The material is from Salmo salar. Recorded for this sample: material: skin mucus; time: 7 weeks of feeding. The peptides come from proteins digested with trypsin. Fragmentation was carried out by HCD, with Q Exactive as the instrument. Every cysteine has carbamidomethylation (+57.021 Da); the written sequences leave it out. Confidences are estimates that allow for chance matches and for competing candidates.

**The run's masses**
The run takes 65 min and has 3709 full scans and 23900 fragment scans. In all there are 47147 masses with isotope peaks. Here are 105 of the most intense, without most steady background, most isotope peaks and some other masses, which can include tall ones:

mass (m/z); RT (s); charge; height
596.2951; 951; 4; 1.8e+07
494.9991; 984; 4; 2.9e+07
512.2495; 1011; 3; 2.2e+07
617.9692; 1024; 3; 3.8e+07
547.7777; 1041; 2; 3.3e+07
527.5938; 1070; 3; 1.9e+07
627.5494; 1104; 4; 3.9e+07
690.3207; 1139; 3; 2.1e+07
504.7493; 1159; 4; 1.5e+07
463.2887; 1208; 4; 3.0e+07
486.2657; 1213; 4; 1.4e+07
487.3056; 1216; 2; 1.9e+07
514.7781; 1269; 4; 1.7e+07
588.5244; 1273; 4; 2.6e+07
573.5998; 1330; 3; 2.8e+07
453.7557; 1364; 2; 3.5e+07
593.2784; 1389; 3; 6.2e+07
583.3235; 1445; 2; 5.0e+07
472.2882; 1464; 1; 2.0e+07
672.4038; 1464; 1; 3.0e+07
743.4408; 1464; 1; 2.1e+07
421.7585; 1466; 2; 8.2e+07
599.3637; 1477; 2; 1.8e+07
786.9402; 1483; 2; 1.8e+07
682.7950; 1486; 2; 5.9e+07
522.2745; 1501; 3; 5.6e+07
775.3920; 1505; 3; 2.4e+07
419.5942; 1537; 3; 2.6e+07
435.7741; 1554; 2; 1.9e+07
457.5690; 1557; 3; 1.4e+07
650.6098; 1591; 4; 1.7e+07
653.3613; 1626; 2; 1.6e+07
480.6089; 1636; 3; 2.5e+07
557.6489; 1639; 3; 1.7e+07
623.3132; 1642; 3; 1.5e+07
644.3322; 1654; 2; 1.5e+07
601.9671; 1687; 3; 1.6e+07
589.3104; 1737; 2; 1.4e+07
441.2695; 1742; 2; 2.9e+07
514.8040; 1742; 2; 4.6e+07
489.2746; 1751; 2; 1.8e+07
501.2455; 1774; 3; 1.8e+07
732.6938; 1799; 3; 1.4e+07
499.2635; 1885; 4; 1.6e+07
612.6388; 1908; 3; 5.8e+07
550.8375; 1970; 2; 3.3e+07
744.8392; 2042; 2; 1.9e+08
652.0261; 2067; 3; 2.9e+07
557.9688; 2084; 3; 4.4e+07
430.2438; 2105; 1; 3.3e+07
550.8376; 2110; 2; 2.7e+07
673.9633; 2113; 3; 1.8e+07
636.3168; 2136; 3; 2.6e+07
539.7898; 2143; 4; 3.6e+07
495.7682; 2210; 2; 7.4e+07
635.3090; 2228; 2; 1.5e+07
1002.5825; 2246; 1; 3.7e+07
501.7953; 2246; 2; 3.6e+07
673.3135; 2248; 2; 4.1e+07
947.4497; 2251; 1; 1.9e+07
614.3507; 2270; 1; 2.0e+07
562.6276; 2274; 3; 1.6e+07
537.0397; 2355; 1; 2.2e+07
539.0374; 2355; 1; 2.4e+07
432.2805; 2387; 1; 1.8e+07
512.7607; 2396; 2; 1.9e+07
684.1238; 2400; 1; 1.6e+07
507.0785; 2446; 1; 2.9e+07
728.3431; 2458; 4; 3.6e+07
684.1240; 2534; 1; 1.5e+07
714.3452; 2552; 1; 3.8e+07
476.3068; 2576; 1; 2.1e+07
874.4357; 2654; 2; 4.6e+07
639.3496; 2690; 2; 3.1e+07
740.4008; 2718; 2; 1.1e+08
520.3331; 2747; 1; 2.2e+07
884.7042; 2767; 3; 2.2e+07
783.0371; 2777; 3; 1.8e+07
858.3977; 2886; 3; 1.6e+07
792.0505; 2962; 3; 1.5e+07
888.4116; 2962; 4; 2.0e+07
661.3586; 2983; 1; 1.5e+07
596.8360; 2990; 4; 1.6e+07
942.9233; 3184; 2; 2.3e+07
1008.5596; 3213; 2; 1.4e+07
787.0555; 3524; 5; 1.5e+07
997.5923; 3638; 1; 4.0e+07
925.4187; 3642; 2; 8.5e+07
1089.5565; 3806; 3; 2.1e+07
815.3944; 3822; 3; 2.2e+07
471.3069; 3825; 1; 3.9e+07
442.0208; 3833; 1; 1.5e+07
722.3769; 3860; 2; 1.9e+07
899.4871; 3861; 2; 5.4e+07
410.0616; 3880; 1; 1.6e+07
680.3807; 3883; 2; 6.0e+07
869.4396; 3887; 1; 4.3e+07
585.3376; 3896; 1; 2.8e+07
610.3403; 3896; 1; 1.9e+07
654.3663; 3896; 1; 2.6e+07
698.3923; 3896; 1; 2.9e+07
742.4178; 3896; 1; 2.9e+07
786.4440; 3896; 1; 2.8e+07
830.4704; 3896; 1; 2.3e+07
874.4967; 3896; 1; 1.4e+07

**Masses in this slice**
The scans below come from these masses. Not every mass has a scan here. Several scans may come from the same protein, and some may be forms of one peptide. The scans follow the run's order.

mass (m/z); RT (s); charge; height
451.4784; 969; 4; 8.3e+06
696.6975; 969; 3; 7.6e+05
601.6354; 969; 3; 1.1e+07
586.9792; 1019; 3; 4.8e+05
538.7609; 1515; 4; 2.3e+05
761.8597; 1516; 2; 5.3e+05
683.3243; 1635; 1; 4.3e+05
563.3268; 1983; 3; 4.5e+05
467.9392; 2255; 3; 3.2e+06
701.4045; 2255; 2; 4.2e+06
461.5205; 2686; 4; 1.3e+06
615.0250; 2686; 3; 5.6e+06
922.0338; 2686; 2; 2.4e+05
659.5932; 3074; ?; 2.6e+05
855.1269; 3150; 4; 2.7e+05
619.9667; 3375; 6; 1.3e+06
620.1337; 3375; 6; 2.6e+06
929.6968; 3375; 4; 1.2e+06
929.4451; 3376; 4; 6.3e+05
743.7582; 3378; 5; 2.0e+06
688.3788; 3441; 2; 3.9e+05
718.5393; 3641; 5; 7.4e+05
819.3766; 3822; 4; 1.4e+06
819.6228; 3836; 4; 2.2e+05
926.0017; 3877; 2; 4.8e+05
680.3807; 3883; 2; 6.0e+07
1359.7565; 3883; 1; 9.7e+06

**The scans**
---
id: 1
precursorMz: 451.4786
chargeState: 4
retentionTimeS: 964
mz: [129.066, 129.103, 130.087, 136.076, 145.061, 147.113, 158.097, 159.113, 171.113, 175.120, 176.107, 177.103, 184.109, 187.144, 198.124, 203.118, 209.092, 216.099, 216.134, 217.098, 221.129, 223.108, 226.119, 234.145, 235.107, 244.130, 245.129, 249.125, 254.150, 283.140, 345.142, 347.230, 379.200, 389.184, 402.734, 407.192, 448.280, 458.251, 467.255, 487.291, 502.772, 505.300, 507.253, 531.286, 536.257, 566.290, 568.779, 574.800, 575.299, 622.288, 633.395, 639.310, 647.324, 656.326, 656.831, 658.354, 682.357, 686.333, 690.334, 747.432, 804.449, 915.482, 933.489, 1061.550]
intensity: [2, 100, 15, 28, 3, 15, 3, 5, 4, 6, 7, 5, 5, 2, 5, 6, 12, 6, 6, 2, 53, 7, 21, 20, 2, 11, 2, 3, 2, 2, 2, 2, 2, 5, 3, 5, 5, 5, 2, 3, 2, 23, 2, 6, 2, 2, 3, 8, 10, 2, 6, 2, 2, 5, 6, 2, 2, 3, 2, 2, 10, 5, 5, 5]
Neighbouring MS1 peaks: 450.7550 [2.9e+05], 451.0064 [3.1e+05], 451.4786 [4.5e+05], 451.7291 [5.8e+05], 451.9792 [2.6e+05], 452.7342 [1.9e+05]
Peak identities:
  147.113 y1
  234.145 y2
  347.230 y3
  448.280 y4
  505.300 y5
  633.395 y6
  747.432 y7
  804.449 y8
  402.734 y8++
  933.489 y9
  467.255 y9++
  502.772 y10++
  1061.550 y11
  531.286 y11++
  574.800 y12++
  656.326 y13++
  249.125 b2
  129.103 y1-H2O
  130.087 y1-NH3
  216.134 y2-H2O
  487.291 y5-H2O
  915.482 y9-H2O
  458.251 y9-H2O++
  566.290 y12-NH3++
  647.324 y13-H2O++
  221.129 a2
  129.066 internal GA
  145.061 internal SG
  216.099 internal SGA
  244.130 internal DK
  345.142 internal SGAE
  379.200 internal KYS
  407.192 internal DKY
  136.076 imm(Y)
  575.299 y12++ isotope
  656.831 y13++ isotope
Candidates: {"TFDKYSGAEGNKGTLSK": 0.99}
From: Protein S100-P (LOC106608552, A0A1S3SCC1)

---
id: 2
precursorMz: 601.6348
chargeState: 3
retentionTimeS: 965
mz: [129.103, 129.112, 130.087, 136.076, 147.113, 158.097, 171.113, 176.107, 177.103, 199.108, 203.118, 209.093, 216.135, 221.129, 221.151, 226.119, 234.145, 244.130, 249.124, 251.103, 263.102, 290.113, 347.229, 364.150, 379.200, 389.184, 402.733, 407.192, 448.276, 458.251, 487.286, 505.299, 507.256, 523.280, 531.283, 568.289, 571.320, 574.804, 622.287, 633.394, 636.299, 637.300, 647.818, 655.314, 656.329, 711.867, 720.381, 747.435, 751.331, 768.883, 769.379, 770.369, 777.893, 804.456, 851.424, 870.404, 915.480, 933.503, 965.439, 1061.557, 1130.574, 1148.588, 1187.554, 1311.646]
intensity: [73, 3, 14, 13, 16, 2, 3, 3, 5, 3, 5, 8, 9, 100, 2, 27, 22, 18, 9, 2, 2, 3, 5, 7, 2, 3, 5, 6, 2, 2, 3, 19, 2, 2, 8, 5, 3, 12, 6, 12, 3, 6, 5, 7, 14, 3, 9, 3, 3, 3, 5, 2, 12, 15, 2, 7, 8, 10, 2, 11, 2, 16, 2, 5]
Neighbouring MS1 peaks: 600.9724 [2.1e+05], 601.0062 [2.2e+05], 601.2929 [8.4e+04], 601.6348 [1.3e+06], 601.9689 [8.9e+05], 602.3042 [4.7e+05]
The same neutral mass as scan 1, at another charge and at about the same time. The peaks in common include scan 1's y7, y8, y8++, y9, y11, y11++, y12++ and y13++.
Peak identities:
  147.113 y1
  234.145 y2
  347.229 y3
  448.276 y4
  505.299 y5
  633.394 y6
  747.435 y7
  804.456 y8
  402.733 y8++
  933.503 y9
  1061.557 y11
  531.283 y11++
  1148.588 y12
  574.804 y12++
  1311.646 y13
  656.329 y13++
  720.381 y14++
  777.893 y15++
  851.424 y16++
  249.124 b2
  364.150 b3
  655.314 b5
  870.404 b8
  129.103 y1-H2O
  130.087 y1-NH3
  216.135 y2-H2O
  487.286 y5-H2O
  915.480 y9-H2O
  458.251 y9-H2O++
  1130.574 y12-H2O
  647.818 y13-NH3++
  711.867 y14-NH3++
  768.883 y15-H2O++
  769.379 y15-NH3++
  637.300 b5-H2O
  221.129 a2
  244.130 internal DK
  251.103 internal YS
  263.102 internal FD
  379.200 internal KYS
  407.192 internal DKY
  136.076 imm(Y)
Candidates: {"TFDKYSGAEGNKGTLSK": 0.99}
From: Protein S100-P (LOC106608552, A0A1S3SCC1)

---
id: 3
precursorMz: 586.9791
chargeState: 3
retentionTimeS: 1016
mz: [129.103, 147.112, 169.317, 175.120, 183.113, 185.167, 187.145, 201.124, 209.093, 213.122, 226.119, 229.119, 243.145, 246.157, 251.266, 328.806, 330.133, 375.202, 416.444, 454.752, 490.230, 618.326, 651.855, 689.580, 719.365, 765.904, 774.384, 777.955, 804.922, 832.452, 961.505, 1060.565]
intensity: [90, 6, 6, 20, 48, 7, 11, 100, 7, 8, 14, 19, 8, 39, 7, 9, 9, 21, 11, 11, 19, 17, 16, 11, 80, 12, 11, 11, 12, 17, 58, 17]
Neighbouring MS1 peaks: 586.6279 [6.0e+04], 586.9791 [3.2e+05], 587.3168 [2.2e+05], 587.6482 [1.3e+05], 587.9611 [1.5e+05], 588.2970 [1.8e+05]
Peak identities:
  175.120 y1
  246.157 y2
  375.202 y3
  490.230 y4
  618.326 y5
  719.365 y6
  832.452 y7
  961.505 y8
  1060.565 y9
  651.855 y11++
  765.904 y13++
  229.119 b2
  201.124 a2
  243.145 internal NK
Candidates: {"EVVENKVEITKDEAR": 0.99}
From: Proteasome subunit beta (PSB4, B5X5F6)

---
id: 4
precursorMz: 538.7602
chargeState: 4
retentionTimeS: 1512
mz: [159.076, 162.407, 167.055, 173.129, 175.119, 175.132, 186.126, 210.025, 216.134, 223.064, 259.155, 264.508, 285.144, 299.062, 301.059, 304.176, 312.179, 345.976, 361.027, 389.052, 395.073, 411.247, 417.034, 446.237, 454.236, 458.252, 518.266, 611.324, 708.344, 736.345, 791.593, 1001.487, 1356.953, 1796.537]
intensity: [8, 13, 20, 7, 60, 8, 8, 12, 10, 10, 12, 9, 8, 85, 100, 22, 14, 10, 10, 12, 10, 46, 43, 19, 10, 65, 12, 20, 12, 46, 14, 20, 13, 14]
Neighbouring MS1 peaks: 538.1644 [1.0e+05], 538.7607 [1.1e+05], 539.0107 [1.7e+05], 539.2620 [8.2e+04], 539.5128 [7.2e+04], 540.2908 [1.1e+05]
Peak identities:
  175.119 y1
  312.179 y2
  411.247 y3
  611.324 y5
  1001.487 y8
  304.176 b2
  458.252 b4
  736.345 b6
  708.344 y6-NH3
Candidates: {"RFPGYDAESKEFNAEVHR": 0.90}
From: Large ribosomal subunit protein uL18 (rpl5a, B5DGH0)

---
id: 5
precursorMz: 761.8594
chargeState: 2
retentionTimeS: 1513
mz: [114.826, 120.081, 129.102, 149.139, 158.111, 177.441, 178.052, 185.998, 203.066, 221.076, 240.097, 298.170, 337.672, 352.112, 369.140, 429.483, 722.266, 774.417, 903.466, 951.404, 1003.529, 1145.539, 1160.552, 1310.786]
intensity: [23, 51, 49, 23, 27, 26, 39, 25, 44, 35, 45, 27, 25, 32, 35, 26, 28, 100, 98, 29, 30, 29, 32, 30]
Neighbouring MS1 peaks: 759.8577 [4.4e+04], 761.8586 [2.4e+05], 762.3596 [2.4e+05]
Peak identities:
  221.076 y2
  774.417 b7
  903.466 b8
  1160.552 b10
  203.066 y2-H2O
  120.081 imm(F)
Candidates: {"ASFLRAQEQEAADS": 0.90}
From: Large ribosomal subunit protein uL18 (rpl5a, B5DGH0)

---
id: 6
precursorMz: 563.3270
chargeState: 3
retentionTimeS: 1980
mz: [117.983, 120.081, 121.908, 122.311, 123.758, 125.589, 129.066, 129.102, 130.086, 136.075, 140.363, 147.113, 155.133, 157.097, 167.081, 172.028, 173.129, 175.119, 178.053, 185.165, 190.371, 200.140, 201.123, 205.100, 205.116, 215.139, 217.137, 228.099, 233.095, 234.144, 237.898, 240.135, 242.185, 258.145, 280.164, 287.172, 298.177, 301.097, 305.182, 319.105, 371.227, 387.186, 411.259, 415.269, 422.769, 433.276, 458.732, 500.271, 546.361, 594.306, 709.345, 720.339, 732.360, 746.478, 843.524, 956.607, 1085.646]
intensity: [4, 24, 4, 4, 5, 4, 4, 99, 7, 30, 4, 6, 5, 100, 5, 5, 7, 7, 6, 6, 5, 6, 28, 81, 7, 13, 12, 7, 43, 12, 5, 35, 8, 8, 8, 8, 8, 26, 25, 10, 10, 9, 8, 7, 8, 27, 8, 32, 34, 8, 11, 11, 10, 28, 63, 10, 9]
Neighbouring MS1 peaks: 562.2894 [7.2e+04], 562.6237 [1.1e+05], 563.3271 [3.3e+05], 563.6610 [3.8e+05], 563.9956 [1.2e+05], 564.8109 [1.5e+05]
Peak identities:
  147.113 y1
  234.144 y2
  305.182 y3
  433.276 y4
  546.361 y5
  746.478 y7
  843.524 y8
  956.607 y9
  1085.646 y10
  233.095 b2
  732.360 b6
  129.102 y1-H2O
  130.086 y1-NH3
  287.172 y3-H2O
  415.269 y4-H2O
  205.100 a2
  280.164 internal LPS-H2O
  298.177 internal LPS
  371.227 internal IEK
  387.186 internal EKE
  411.259 internal LPSL
  500.271 internal IEKE
Candidates: {"TMIEKELPSLLKASK": 0.99}
From: Protein S100-P (LOC106608552, A0A1S3SCC1)

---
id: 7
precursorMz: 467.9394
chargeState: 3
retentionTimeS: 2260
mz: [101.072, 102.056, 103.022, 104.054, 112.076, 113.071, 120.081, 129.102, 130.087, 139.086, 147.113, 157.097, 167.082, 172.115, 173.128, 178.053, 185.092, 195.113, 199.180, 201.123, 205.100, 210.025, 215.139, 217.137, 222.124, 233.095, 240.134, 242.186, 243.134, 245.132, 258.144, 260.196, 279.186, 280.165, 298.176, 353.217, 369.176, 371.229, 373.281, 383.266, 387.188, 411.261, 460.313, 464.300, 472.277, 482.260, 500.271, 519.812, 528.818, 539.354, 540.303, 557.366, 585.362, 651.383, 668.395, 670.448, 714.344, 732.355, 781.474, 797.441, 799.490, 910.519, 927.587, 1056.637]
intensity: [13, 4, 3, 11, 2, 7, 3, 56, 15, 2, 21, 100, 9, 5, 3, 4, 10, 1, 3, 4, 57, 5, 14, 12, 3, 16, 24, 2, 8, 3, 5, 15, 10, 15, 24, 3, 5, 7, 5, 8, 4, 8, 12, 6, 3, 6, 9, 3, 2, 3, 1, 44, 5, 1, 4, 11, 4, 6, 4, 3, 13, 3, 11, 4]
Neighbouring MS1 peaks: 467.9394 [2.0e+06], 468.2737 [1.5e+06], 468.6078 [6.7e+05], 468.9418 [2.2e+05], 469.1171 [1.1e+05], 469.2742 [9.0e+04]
Relative to scan 6, this peptide measures about 286.16 Da lighter. Shared peaks include that scan's b2, b6 and y1. Shifted by that mass: scan 6's y5 to 260.196 (y2 here), y7 to 460.313 (y4 here), y8 to 557.366 (y5 here), y9 to 670.448 (y6 here), y10 to 799.490 (y7 here).
Peak identities:
  147.113 y1
  260.196 y2
  373.281 y3
  460.313 y4
  557.366 y5
  279.186 y5++
  670.448 y6
  799.490 y7
  927.587 y8
  464.300 y8++
  1056.637 y9
  528.818 y9++
  585.362 y10++
  233.095 b2
  732.355 b6
  129.102 y1-H2O
  130.087 y1-NH3
  242.186 y2-H2O
  539.354 y5-H2O
  781.474 y7-H2O
  519.812 y9-H2O++
  714.344 b6-H2O
  205.100 a2
  157.097 internal PS-CO
  167.082 internal PS-H2O
  173.128 internal SL-CO
  185.092 internal PS
  201.123 internal SL
  215.139 internal IE-CO
  217.137 internal MI-CO
  240.134 internal EK-H2O
  243.134 internal IE
  245.132 internal MI
  258.144 internal EK
  280.165 internal LPS-H2O
  298.176 internal LPS
  353.217 internal IEK-H2O
  369.176 internal EKE-H2O
  371.229 internal IEK
  387.188 internal EKE
  411.261 internal LPSL
  500.271 internal IEKE
  102.056 imm(E)
  104.054 imm(M)
Candidates: {"TMIEKELPSLLK": 0.99}
From: Protein S100-P (LOC106608552, A0A1S3SCC1)

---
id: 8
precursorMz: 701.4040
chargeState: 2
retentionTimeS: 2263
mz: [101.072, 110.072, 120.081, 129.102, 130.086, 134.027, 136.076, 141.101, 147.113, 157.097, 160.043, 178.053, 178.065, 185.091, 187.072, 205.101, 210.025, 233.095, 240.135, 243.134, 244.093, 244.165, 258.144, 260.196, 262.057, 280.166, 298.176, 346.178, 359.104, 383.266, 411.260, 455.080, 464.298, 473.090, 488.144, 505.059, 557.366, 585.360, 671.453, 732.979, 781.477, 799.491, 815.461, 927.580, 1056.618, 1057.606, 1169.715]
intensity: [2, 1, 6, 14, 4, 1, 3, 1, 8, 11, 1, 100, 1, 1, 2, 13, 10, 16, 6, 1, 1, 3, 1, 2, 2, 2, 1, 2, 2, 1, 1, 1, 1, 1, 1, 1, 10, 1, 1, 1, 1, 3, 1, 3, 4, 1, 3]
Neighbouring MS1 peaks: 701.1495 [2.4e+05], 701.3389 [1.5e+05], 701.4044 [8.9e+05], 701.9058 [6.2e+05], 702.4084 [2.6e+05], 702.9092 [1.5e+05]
The same neutral mass as scan 7, in a different charge state and at about the same time. Shared peaks include scan 7's y1, y2, y5, y7, y8, y8++, y9 and y10++.
Peak identities:
  147.113 y1
  260.196 y2
  557.366 y5
  799.491 y7
  927.580 y8
  464.298 y8++
  1056.618 y9
  1169.715 y10
  585.360 y10++
  233.095 b2
  346.178 b3
  129.102 y1-H2O
  130.086 y1-NH3
  781.477 y7-H2O
  205.101 a2
  280.166 internal LPS-H2O
  298.176 internal LPS
  411.260 internal LPSL
Candidates: {"TMIEKELPSLLK": 0.99}
From: Protein S100-P (LOC106608552, A0A1S3SCC1)

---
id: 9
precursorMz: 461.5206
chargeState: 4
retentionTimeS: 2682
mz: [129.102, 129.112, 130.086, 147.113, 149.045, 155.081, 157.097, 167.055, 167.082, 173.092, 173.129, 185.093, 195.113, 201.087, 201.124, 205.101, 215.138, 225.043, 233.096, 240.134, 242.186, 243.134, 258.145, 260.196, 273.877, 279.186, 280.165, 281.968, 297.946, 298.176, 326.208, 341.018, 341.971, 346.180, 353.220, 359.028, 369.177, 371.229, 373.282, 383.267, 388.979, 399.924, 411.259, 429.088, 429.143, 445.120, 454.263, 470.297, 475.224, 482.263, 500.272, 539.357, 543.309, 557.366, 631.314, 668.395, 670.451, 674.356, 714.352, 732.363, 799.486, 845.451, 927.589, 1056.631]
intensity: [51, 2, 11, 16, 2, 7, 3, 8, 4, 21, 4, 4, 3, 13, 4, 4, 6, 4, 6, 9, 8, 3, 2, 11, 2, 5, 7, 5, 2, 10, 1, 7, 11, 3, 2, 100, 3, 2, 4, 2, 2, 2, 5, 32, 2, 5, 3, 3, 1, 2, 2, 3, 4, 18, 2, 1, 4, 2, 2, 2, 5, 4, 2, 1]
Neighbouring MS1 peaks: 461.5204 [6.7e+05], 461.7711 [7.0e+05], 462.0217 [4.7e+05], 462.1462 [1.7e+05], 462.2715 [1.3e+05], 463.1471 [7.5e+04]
Against scan 7, this peptide measures about 441.26 Da heavier. Recurring here: that scan's y2, y3, y5, y5++, y6, y7, y8 and y9. Moved by the same mass: that scan's b2 to 674.356 (b6 here).
Peak identities:
  147.113 y1
  260.196 y2
  373.282 y3
  557.366 y5
  279.186 y5++
  670.451 y6
  799.486 y7
  927.589 y8
  1056.631 y9
  201.087 b2
  543.309 b5
  674.356 b6
  129.102 y1-H2O
  130.086 y1-NH3
  242.186 y2-H2O
  539.357 y5-H2O
  173.092 a2
  280.165 internal LPS-H2O
  298.176 internal LPS
  346.180 internal TMI
  353.220 internal ELK-H2O
  371.229 internal ELK
  411.259 internal LPSL
  475.224 internal TMIE
  500.272 internal IEKE
Candidates: {"AELKTMIEKELPSLLK": 0.99}
From: Protein S100-P (LOC106608552, A0A1S3SCC1)

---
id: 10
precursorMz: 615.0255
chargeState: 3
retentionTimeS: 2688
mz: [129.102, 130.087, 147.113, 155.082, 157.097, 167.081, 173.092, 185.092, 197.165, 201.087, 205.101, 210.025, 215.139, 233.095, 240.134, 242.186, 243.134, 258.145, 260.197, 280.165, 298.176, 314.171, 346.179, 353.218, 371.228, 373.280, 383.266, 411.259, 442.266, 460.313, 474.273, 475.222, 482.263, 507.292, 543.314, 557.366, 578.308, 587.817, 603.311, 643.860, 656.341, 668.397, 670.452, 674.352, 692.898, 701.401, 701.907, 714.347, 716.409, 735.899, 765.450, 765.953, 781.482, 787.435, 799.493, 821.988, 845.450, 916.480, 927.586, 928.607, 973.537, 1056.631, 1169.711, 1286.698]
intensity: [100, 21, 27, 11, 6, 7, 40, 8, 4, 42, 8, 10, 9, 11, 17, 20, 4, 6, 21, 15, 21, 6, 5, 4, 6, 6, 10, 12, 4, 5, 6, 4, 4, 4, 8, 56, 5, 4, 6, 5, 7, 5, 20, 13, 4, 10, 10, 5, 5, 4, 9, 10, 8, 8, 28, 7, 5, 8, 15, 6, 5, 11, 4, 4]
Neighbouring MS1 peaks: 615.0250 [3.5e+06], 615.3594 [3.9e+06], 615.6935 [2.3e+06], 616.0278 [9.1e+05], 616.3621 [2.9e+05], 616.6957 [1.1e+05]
The same neutral mass as scan 9, at another charge and at about the same time. Recurring here: that scan's y1, y2, y3, y5, y6, y7, y8 and y9.
Peak identities:
  147.113 y1
  260.197 y2
  373.280 y3
  460.313 y4
  557.366 y5
  670.452 y6
  799.493 y7
  927.586 y8
  1056.631 y9
  1169.711 y10
  701.401 y12++
  765.450 y13++
  821.988 y14++
  201.087 b2
  314.171 b3
  442.266 b4
  543.314 b5
  674.352 b6
  787.435 b7
  916.480 b8
  1286.698 b11
  643.860 b11++
  735.899 b13++
  129.102 y1-H2O
  130.087 y1-NH3
  242.186 y2-H2O
  781.482 y7-H2O
  656.341 b6-H2O
  578.308 b10-H2O++
  173.092 a2
  157.097 internal PS-CO
  167.081 internal PS-H2O
  185.092 internal PS
  205.101 internal TM-CO
  215.139 internal EL-CO
  233.095 internal TM
  240.134 internal EK-H2O
  243.134 internal EL
  258.145 internal EK
  280.165 internal LPS-H2O
  298.176 internal LPS
  346.179 internal TMI
  353.218 internal ELK-H2O
  371.228 internal ELK
  411.259 internal LPSL
  474.273 internal LKTM
  475.222 internal TMIE
  701.907 y12++ isotope
  765.953 y13++ isotope
Candidates: {"AELKTMIEKELPSLLK": 0.99}
From: Protein S100-P (LOC106608552, A0A1S3SCC1)

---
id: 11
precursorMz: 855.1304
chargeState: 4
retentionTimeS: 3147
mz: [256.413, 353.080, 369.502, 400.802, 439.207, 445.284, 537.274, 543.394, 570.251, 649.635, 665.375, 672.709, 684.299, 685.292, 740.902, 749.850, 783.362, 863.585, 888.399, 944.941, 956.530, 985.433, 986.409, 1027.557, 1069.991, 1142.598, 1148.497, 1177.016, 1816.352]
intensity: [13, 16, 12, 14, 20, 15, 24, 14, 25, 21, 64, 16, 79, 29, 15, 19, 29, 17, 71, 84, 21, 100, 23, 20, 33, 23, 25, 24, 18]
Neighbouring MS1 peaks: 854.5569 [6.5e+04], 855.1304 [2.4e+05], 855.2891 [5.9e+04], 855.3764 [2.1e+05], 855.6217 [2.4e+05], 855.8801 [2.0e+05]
Peak identities:
  537.274 y4
  665.375 y5
  956.530 y7
  1027.557 y8
  1142.598 y9
  888.399 y14++
  944.941 y15++
  1069.991 y17++
  439.207 b4
  570.251 b5
  684.299 b6
  783.362 b7
  985.433 b9
  1148.497 b10
  749.850 y12-NH3++
Candidates: {"HIMGMNVSDYMSYLMEEDEDAYKKQFSR": 0.99}
From: a variant or close relative of Large ribosomal subunit protein uL18 (rpl5a, B5DGH0)

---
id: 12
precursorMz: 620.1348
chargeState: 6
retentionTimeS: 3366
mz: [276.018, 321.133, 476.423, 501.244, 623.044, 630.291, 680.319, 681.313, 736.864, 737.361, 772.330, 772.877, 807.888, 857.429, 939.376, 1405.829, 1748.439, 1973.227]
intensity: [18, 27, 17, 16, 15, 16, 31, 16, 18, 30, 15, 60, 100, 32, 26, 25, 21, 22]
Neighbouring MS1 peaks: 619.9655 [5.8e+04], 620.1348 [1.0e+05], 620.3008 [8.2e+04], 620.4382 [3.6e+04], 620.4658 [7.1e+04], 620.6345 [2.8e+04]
Peak identities:
  680.319 y11++
  736.864 y12++
  807.888 y14++
  857.429 y15++
  939.376 b9
  772.330 b14++
  737.361 y12++ isotope
Candidates: {"ALDHNGDSEVDFNEFVVLVAALTCACHDRSPKK via the M+1 peak": 0.60}
From: Protein S100-P (LOC106608552, A0A1S3SCC1), if the peptide is right

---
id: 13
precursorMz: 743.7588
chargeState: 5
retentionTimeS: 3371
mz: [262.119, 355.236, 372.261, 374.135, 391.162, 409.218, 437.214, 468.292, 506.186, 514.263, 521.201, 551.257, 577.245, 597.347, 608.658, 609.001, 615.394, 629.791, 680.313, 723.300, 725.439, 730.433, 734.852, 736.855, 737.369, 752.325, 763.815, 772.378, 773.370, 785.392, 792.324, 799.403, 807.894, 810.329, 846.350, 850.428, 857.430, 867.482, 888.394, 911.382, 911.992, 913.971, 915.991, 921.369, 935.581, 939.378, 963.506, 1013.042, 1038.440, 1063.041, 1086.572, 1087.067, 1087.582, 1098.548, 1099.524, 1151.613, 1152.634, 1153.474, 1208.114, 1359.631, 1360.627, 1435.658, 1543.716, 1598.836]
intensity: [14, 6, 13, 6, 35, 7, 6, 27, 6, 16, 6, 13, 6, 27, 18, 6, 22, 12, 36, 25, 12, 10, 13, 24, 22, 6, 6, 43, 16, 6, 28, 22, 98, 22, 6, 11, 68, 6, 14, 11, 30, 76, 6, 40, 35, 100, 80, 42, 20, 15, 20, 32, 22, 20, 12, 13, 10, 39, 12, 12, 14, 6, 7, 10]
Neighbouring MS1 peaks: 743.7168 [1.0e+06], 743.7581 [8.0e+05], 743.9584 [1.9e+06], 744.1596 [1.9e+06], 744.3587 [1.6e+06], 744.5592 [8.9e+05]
Peak identities:
  372.261 y3
  615.394 y5
  867.482 y7
  514.263 y8++
  1098.548 y9
  629.791 y10++
  1359.631 y11
  680.313 y11++
  736.855 y12++
  772.378 y13++
  807.894 y14++
  857.430 y15++
  913.971 y16++
  963.506 y17++
  1013.042 y18++
  1086.572 y19++
  1208.114 y21++
  437.214 b4
  551.257 b5
  723.300 b7
  810.329 b8
  939.378 b9
  1038.440 b10
  1153.474 b11
  577.245 b11++
  355.236 y3-NH3
  792.324 b8-H2O
  921.369 b9-H2O
  763.815 b14-NH3++
  409.218 a4
  911.382 a9
  262.119 internal FN
  391.162 internal FNE
  506.186 internal DFNE
  1087.067 y19++ isotope
  1360.627 y11 isotope
Candidates: {"ALDHNGDSEVDFNEFVVLVAALTCACHDRSPKK": 0.99}
From: Protein S100-P (LOC106608552, A0A1S3SCC1)

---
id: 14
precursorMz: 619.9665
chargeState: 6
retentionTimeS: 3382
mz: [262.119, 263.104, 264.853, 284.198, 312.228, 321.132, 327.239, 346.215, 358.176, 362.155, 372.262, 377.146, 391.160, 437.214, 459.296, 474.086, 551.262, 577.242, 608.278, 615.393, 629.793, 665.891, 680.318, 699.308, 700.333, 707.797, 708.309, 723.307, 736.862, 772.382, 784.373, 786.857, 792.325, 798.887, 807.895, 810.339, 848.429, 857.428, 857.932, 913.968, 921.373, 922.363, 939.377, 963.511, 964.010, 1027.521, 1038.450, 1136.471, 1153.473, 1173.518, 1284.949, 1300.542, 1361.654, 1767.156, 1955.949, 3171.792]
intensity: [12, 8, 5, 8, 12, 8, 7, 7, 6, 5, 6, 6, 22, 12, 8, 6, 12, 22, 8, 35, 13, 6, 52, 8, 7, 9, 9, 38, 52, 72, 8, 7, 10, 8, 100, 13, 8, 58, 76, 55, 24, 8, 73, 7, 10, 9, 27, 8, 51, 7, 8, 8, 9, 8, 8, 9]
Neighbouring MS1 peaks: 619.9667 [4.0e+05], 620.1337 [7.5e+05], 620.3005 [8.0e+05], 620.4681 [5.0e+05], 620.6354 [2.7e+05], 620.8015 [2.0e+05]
Same neutral mass as scan 13, at another charge and at about the same time. Shared peaks include scan 13's y10++, y11++, y12++, y13++, y14++, y15++, y16++ and y17++.
Peak identities:
  372.262 y3
  459.296 y4
  615.393 y5
  1027.521 y8
  629.793 y10++
  680.318 y11++
  736.862 y12++
  772.382 y13++
  807.895 y14++
  857.428 y15++
  913.968 y16++
  963.511 y17++
  437.214 b4
  551.262 b5
  608.278 b6
  723.307 b7
  362.155 b7++
  810.339 b8
  939.377 b9
  1038.450 b10
  1153.473 b11
  577.242 b11++
  1300.542 b12
  707.797 b13++
  798.887 y14-H2O++
  848.429 y15-H2O++
  792.325 b8-H2O
  921.373 b9-H2O
  922.363 b9-NH3
  262.119 internal FN
  263.104 internal DF
  284.198 internal LVA
  312.228 internal VVL
  346.215 internal FVV
  377.146 internal DFN
  391.160 internal FNE
  857.932 y15++ isotope
  964.010 y17++ isotope
Candidates: {"ALDHNGDSEVDFNEFVVLVAALTCACHDRSPKK": 0.99}
From: Protein S100-P (LOC106608552, A0A1S3SCC1)

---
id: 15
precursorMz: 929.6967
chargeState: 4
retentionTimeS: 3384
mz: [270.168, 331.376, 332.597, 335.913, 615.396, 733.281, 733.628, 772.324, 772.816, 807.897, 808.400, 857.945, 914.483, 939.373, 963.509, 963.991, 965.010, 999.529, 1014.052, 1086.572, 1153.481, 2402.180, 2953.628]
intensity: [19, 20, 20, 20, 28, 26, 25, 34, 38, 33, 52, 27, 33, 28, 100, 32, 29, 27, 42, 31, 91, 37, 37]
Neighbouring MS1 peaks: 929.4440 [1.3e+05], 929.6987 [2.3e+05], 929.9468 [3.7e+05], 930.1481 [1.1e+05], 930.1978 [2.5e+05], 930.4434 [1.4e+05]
Peak identities:
  615.396 y5
  807.897 y14++
  963.509 y17++
  1086.572 y19++
  939.373 b9
  1153.481 b11
  772.324 b14++
  808.400 y14++ isotope
Candidates: {"ALDHNGDSEVDFNEFVVLVAALTCACHDRSPKK via the M+1 peak": 0.60}
From: Protein S100-P (LOC106608552, A0A1S3SCC1), if the peptide is right

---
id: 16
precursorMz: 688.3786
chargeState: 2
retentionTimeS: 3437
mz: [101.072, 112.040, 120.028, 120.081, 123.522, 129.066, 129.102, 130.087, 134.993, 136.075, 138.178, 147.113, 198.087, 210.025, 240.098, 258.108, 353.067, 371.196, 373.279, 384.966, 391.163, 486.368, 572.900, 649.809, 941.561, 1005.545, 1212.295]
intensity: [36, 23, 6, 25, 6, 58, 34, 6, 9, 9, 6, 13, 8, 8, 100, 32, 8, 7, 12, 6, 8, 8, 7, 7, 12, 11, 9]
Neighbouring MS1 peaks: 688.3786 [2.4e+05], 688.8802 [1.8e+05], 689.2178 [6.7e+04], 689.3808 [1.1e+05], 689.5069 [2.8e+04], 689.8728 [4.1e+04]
Peak identities:
  147.113 y1
  373.279 y3
  486.368 y4
  258.108 b2
  371.196 b3
  129.102 y1-H2O
  130.087 y1-NH3
  240.098 b2-H2O
  391.163 internal TAM(ox)A
  101.072 imm(Q)
Candidates: {"(ac)-SQLETAM(ox)AILLK": 0.90}
From: Protein S100-P (LOC106608552, A0A1S3SCC1)

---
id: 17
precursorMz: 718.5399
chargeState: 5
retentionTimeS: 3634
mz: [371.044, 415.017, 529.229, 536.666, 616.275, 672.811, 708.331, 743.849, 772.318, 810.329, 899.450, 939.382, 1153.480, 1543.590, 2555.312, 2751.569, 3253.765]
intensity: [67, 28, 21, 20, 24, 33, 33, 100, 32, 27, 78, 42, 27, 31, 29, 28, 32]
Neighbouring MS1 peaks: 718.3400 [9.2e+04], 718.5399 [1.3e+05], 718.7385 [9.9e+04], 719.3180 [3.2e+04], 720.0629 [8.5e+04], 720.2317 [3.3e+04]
Peak identities:
  616.275 y10++
  672.811 y11++
  708.331 y12++
  743.849 y13++
  939.382 b9
  1153.480 b11
  772.318 b14++
Candidates: {"ALDHNGDSEVDFNEFVVLVAALTCACHDRSPK via the M+2 peak": 0.90}
From: Protein S100-P (LOC106608552, A0A1S3SCC1)

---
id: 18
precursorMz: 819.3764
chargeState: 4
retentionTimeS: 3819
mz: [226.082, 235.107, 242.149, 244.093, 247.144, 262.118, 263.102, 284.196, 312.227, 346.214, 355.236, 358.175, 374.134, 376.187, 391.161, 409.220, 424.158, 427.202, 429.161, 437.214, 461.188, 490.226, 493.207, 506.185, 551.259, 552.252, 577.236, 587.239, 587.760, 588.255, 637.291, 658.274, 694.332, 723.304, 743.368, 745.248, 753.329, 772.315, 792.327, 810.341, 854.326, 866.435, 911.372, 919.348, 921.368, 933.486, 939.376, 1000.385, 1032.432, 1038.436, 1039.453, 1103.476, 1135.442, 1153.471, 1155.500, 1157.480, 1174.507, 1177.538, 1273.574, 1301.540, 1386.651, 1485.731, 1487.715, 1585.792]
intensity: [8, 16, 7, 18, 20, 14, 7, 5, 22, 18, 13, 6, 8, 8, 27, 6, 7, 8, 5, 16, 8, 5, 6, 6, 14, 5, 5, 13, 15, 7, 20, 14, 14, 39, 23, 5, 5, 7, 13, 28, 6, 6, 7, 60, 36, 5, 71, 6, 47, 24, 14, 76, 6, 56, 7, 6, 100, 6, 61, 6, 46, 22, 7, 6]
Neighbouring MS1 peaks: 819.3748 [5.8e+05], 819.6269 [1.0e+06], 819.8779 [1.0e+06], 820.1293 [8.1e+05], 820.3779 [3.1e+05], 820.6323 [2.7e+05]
Relative to scan 14, the neutral mass is about 440.28 Da lighter. Shared peaks include that scan's b4, b5, b7, b8, b9, b10, b11 and b11++. Shifted by that mass, divided by the ion's charge: that scan's y8 to 587.239 (y4 here), y14++ to 587.760 (y10++ here), y15++ to 637.291 (y11++ here), y17++ to 743.368 (y13++ here).
Peak identities:
  427.202 y3
  587.239 y4
  658.274 y5
  919.348 y7
  1032.432 y8
  1103.476 y9
  1174.507 y10
  587.760 y10++
  1273.574 y11
  637.291 y11++
  1386.651 y12
  1485.731 y13
  743.368 y13++
  866.435 y15++
  437.214 b4
  551.259 b5
  723.304 b7
  810.341 b8
  939.376 b9
  1038.436 b10
  1153.471 b11
  577.236 b11++
  772.315 b14++
  1157.480 y10-NH3
  792.327 b8-H2O
  921.368 b9-H2O
  461.188 b9-H2O++
  409.220 a4
  226.082 internal NE-H2O
  235.107 internal DF-CO
  242.149 internal VAA
  244.093 internal NE
  247.144 internal FV
  262.118 internal FN
  263.102 internal DF
  284.196 internal LVA
  312.227 internal VVL
  346.214 internal FVV
  355.236 internal LVAA
  358.175 internal EFV-H2O
  376.187 internal EFV
  391.161 internal FNE
  424.158 internal DHNG
  490.226 internal NEFV
  506.185 internal DFNE
Candidates: {"ALDHNGDSEVDFNEFVVLVAALTCACHDR": 0.99}
From: Protein S100-P (LOC106608552, A0A1S3SCC1)

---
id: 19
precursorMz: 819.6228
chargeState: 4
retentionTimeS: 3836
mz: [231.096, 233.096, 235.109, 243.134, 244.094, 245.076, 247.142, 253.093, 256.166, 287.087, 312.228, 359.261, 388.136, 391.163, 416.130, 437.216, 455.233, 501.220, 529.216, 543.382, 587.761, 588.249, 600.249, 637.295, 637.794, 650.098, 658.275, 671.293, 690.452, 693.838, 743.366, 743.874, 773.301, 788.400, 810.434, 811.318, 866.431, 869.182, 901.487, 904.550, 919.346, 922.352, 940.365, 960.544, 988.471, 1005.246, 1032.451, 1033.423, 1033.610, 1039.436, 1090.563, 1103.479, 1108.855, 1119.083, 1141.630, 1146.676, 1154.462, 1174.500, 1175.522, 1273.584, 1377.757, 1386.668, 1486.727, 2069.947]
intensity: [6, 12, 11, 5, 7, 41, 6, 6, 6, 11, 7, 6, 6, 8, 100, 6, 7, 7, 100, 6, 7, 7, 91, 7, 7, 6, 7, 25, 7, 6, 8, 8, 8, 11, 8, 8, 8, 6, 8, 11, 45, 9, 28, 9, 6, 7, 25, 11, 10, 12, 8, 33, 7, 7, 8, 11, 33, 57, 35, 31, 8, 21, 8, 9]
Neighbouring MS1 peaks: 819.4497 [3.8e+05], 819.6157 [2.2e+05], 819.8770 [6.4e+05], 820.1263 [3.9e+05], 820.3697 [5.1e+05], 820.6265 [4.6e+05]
Relative to scan 18, this peptide measures about 0.99 Da heavier. Recurring here: scan 18's y9, y10, y10++, y11, y11++, y12, y13++ and y15++. Shifted by that mass: that scan's b8 to 811.318, b9 to 940.365, b10 to 1039.436, b11 to 1154.462.
Peak identities:
  658.275 y5
  919.346 y7
  1103.479 y9
  1174.500 y10
  587.761 y10++
  1273.584 y11
  637.295 y11++
  1386.668 y12
  693.838 y12++
  743.366 y13++
  866.431 y15++
  437.216 b4
  811.318 b8
  940.365 b9
  1039.436 b10
  1154.462 b11
  922.352 b9-H2O
  256.166 internal AAL
  312.228 internal VVL
  391.163 internal FNE
  637.794 y11++ isotope
  743.874 y13++ isotope
Candidates: {"ALDHN(deam)GDSEVDFNEFVVLVAALTCACHDR": 0.90}
From: Protein S100-P (LOC106608552, A0A1S3SCC1)

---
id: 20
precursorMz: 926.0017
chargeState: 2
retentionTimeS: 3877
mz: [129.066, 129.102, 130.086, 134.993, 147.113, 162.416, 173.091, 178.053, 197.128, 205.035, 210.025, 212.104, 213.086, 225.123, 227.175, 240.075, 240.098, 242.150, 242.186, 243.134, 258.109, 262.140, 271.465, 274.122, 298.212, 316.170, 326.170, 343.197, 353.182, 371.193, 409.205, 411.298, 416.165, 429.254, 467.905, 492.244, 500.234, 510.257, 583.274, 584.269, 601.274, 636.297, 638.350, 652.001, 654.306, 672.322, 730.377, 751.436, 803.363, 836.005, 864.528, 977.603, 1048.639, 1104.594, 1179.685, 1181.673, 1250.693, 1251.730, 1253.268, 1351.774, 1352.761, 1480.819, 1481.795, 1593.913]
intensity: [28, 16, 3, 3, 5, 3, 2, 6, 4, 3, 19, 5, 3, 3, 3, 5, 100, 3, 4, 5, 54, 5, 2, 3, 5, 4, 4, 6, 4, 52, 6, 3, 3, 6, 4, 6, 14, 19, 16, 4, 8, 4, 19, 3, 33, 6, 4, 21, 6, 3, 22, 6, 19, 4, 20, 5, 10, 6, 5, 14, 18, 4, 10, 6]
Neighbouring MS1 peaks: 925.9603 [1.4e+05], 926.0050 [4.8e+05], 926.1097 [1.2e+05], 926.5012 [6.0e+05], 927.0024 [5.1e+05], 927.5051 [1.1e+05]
Relative to scan 16, this peptide measures about 475.25 Da heavier. Shared peaks include that scan's b2, b3 and y1.
Peak identities:
  147.113 y1
  262.140 y2
  409.205 y3
  510.257 y4
  638.350 y5
  751.436 y6
  864.528 y7
  977.603 y8
  1048.639 y9
  1179.685 y10
  1351.774 y12
  1480.819 y13
  1593.913 y14
  258.109 b2
  371.193 b3
  500.234 b4
  601.274 b5
  672.322 b6
  803.363 b7
  129.102 y1-H2O
  130.086 y1-NH3
  492.244 y4-H2O
  240.098 b2-H2O
  353.182 b3-H2O
  583.274 b5-H2O
  654.306 b6-H2O
  343.197 a3
  173.091 internal TA
  225.123 internal LE-H2O
  227.175 internal IL
  242.150 internal QL
  242.186 internal LK
  243.134 internal LE
  274.122 internal AMA
  298.212 internal AIL
  316.170 internal MAI
  411.298 internal AILL
  429.254 internal MAIL
Candidates: {"(ac)-SQLETAMAILLKTFDK": 0.99}
From: Protein S100-P (LOC106608552, A0A1S3SCC1)

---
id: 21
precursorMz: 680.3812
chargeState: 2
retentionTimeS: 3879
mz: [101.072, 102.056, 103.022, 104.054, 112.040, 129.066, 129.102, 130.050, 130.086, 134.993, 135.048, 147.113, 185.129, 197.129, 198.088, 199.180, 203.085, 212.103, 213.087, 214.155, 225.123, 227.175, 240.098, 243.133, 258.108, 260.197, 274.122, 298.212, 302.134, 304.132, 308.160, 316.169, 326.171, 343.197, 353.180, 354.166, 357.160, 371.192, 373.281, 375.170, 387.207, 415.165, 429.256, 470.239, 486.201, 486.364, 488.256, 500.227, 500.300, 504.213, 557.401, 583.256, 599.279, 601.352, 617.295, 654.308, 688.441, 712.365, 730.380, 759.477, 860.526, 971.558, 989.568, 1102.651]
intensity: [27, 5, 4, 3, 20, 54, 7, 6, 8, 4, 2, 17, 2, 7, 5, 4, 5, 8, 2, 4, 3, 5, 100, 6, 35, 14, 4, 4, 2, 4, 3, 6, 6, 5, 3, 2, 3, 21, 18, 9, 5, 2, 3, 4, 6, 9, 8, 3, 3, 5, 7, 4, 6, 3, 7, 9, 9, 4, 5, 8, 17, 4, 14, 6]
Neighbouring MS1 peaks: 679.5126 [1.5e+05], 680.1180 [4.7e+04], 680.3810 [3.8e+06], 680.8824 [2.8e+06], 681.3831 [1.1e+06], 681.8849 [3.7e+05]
Against scan 16, this peptide measures about 15.99 Da lighter. The peaks in common include scan 16's b2, b3, y1, y3 and y4.
Peak identities:
  147.113 y1
  260.197 y2
  373.281 y3
  486.364 y4
  557.401 y5
  688.441 y6
  759.477 y7
  860.526 y8
  989.568 y9
  1102.651 y10
  130.050 b1
  258.108 b2
  371.192 b3
  129.102 y1-H2O
  130.086 y1-NH3
  971.558 y9-H2O
  240.098 b2-H2O
  353.180 b3-H2O
  354.166 b3-NH3
  654.308 b6-H2O
  102.056 a1
  343.197 a3
  185.129 internal AI
  199.180 internal IL-CO
  203.085 internal AM
  225.123 internal LE-H2O
  227.175 internal IL
  243.133 internal LE
  274.122 internal AMA
  298.212 internal AIL
  302.134 internal ETA
  304.132 internal TAM
  316.169 internal MAI
  375.170 internal TAMA
  387.207 internal AMAI
  101.072 imm(Q)
  104.054 imm(M)
Candidates: {"(ac)-SQLETAMAILLK": 0.99}
From: Protein S100-P (LOC106608552, A0A1S3SCC1)

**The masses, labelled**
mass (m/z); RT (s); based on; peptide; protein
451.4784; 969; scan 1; TFDKYSGAEGNKGTLSK; Protein S100-P (A0A1S3SCC1)
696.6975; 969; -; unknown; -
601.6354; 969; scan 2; TFDKYSGAEGNKGTLSK; Protein S100-P (A0A1S3SCC1)
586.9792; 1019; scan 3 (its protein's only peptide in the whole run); EVVENKVEITKDEAR; PSB4 (rests on one peptide)
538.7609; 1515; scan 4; RFPGYDAESKEFNAEVHR; rpl5a
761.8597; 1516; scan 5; ASFLRAQEQEAADS; rpl5a
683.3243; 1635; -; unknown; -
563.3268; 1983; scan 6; TMIEKELPSLLKASK; Protein S100-P (A0A1S3SCC1)
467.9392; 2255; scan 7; TMIEKELPSLLK; Protein S100-P (A0A1S3SCC1)
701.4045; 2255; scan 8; TMIEKELPSLLK; Protein S100-P (A0A1S3SCC1)
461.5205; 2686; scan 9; AELKTMIEKELPSLLK; Protein S100-P (A0A1S3SCC1)
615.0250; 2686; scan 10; AELKTMIEKELPSLLK; Protein S100-P (A0A1S3SCC1)
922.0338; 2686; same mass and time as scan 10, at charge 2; AELKTMIEKELPSLLK; Protein S100-P (A0A1S3SCC1)
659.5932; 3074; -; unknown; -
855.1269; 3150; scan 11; HIMGMNVSDYMSYLMEEDEDAYKKQFSR; a variant or close relative of rpl5a
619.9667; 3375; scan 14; ALDHNGDSEVDFNEFVVLVAALTCACHDRSPKK; Protein S100-P (A0A1S3SCC1)
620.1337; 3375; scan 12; ALDHNGDSEVDFNEFVVLVAALTCACHDRSPKK via the M+1 peak (uncertain); Protein S100-P (A0A1S3SCC1), if the peptide is right
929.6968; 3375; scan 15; ALDHNGDSEVDFNEFVVLVAALTCACHDRSPKK via the M+1 peak (uncertain); Protein S100-P (A0A1S3SCC1), if the peptide is right
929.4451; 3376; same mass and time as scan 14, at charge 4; ALDHNGDSEVDFNEFVVLVAALTCACHDRSPKK; Protein S100-P (A0A1S3SCC1)
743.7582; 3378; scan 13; ALDHNGDSEVDFNEFVVLVAALTCACHDRSPKK; Protein S100-P (A0A1S3SCC1)
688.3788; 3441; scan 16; (ac)-SQLETAM(ox)AILLK; Protein S100-P (A0A1S3SCC1)
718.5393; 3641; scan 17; ALDHNGDSEVDFNEFVVLVAALTCACHDRSPK via the M+2 peak; Protein S100-P (A0A1S3SCC1)
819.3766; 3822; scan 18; ALDHNGDSEVDFNEFVVLVAALTCACHDR; Protein S100-P (A0A1S3SCC1)
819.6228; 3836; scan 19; ALDHN(deam)GDSEVDFNEFVVLVAALTCACHDR; Protein S100-P (A0A1S3SCC1)
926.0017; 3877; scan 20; (ac)-SQLETAMAILLKTFDK; Protein S100-P (A0A1S3SCC1)
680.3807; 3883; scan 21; (ac)-SQLETAMAILLK; Protein S100-P (A0A1S3SCC1)
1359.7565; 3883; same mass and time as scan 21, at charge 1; (ac)-SQLETAMAILLK; Protein S100-P (A0A1S3SCC1)

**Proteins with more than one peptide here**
- Scans 1, 2, 6, 7, 8, 9, 10, 13, 14, 16, 17, 18, 19, 20 and 21: 9 peptides of Protein S100-P (LOC106608552, A0A1S3SCC1). These scans cover residues 2-49 and 60-92 of its 92 residues. Scans 12 and 15 may belong here too.
- Scans 4, 5 and 11: 3 peptides of Large ribosomal subunit protein uL18 (rpl5a, B5DGH0) or of its close relatives.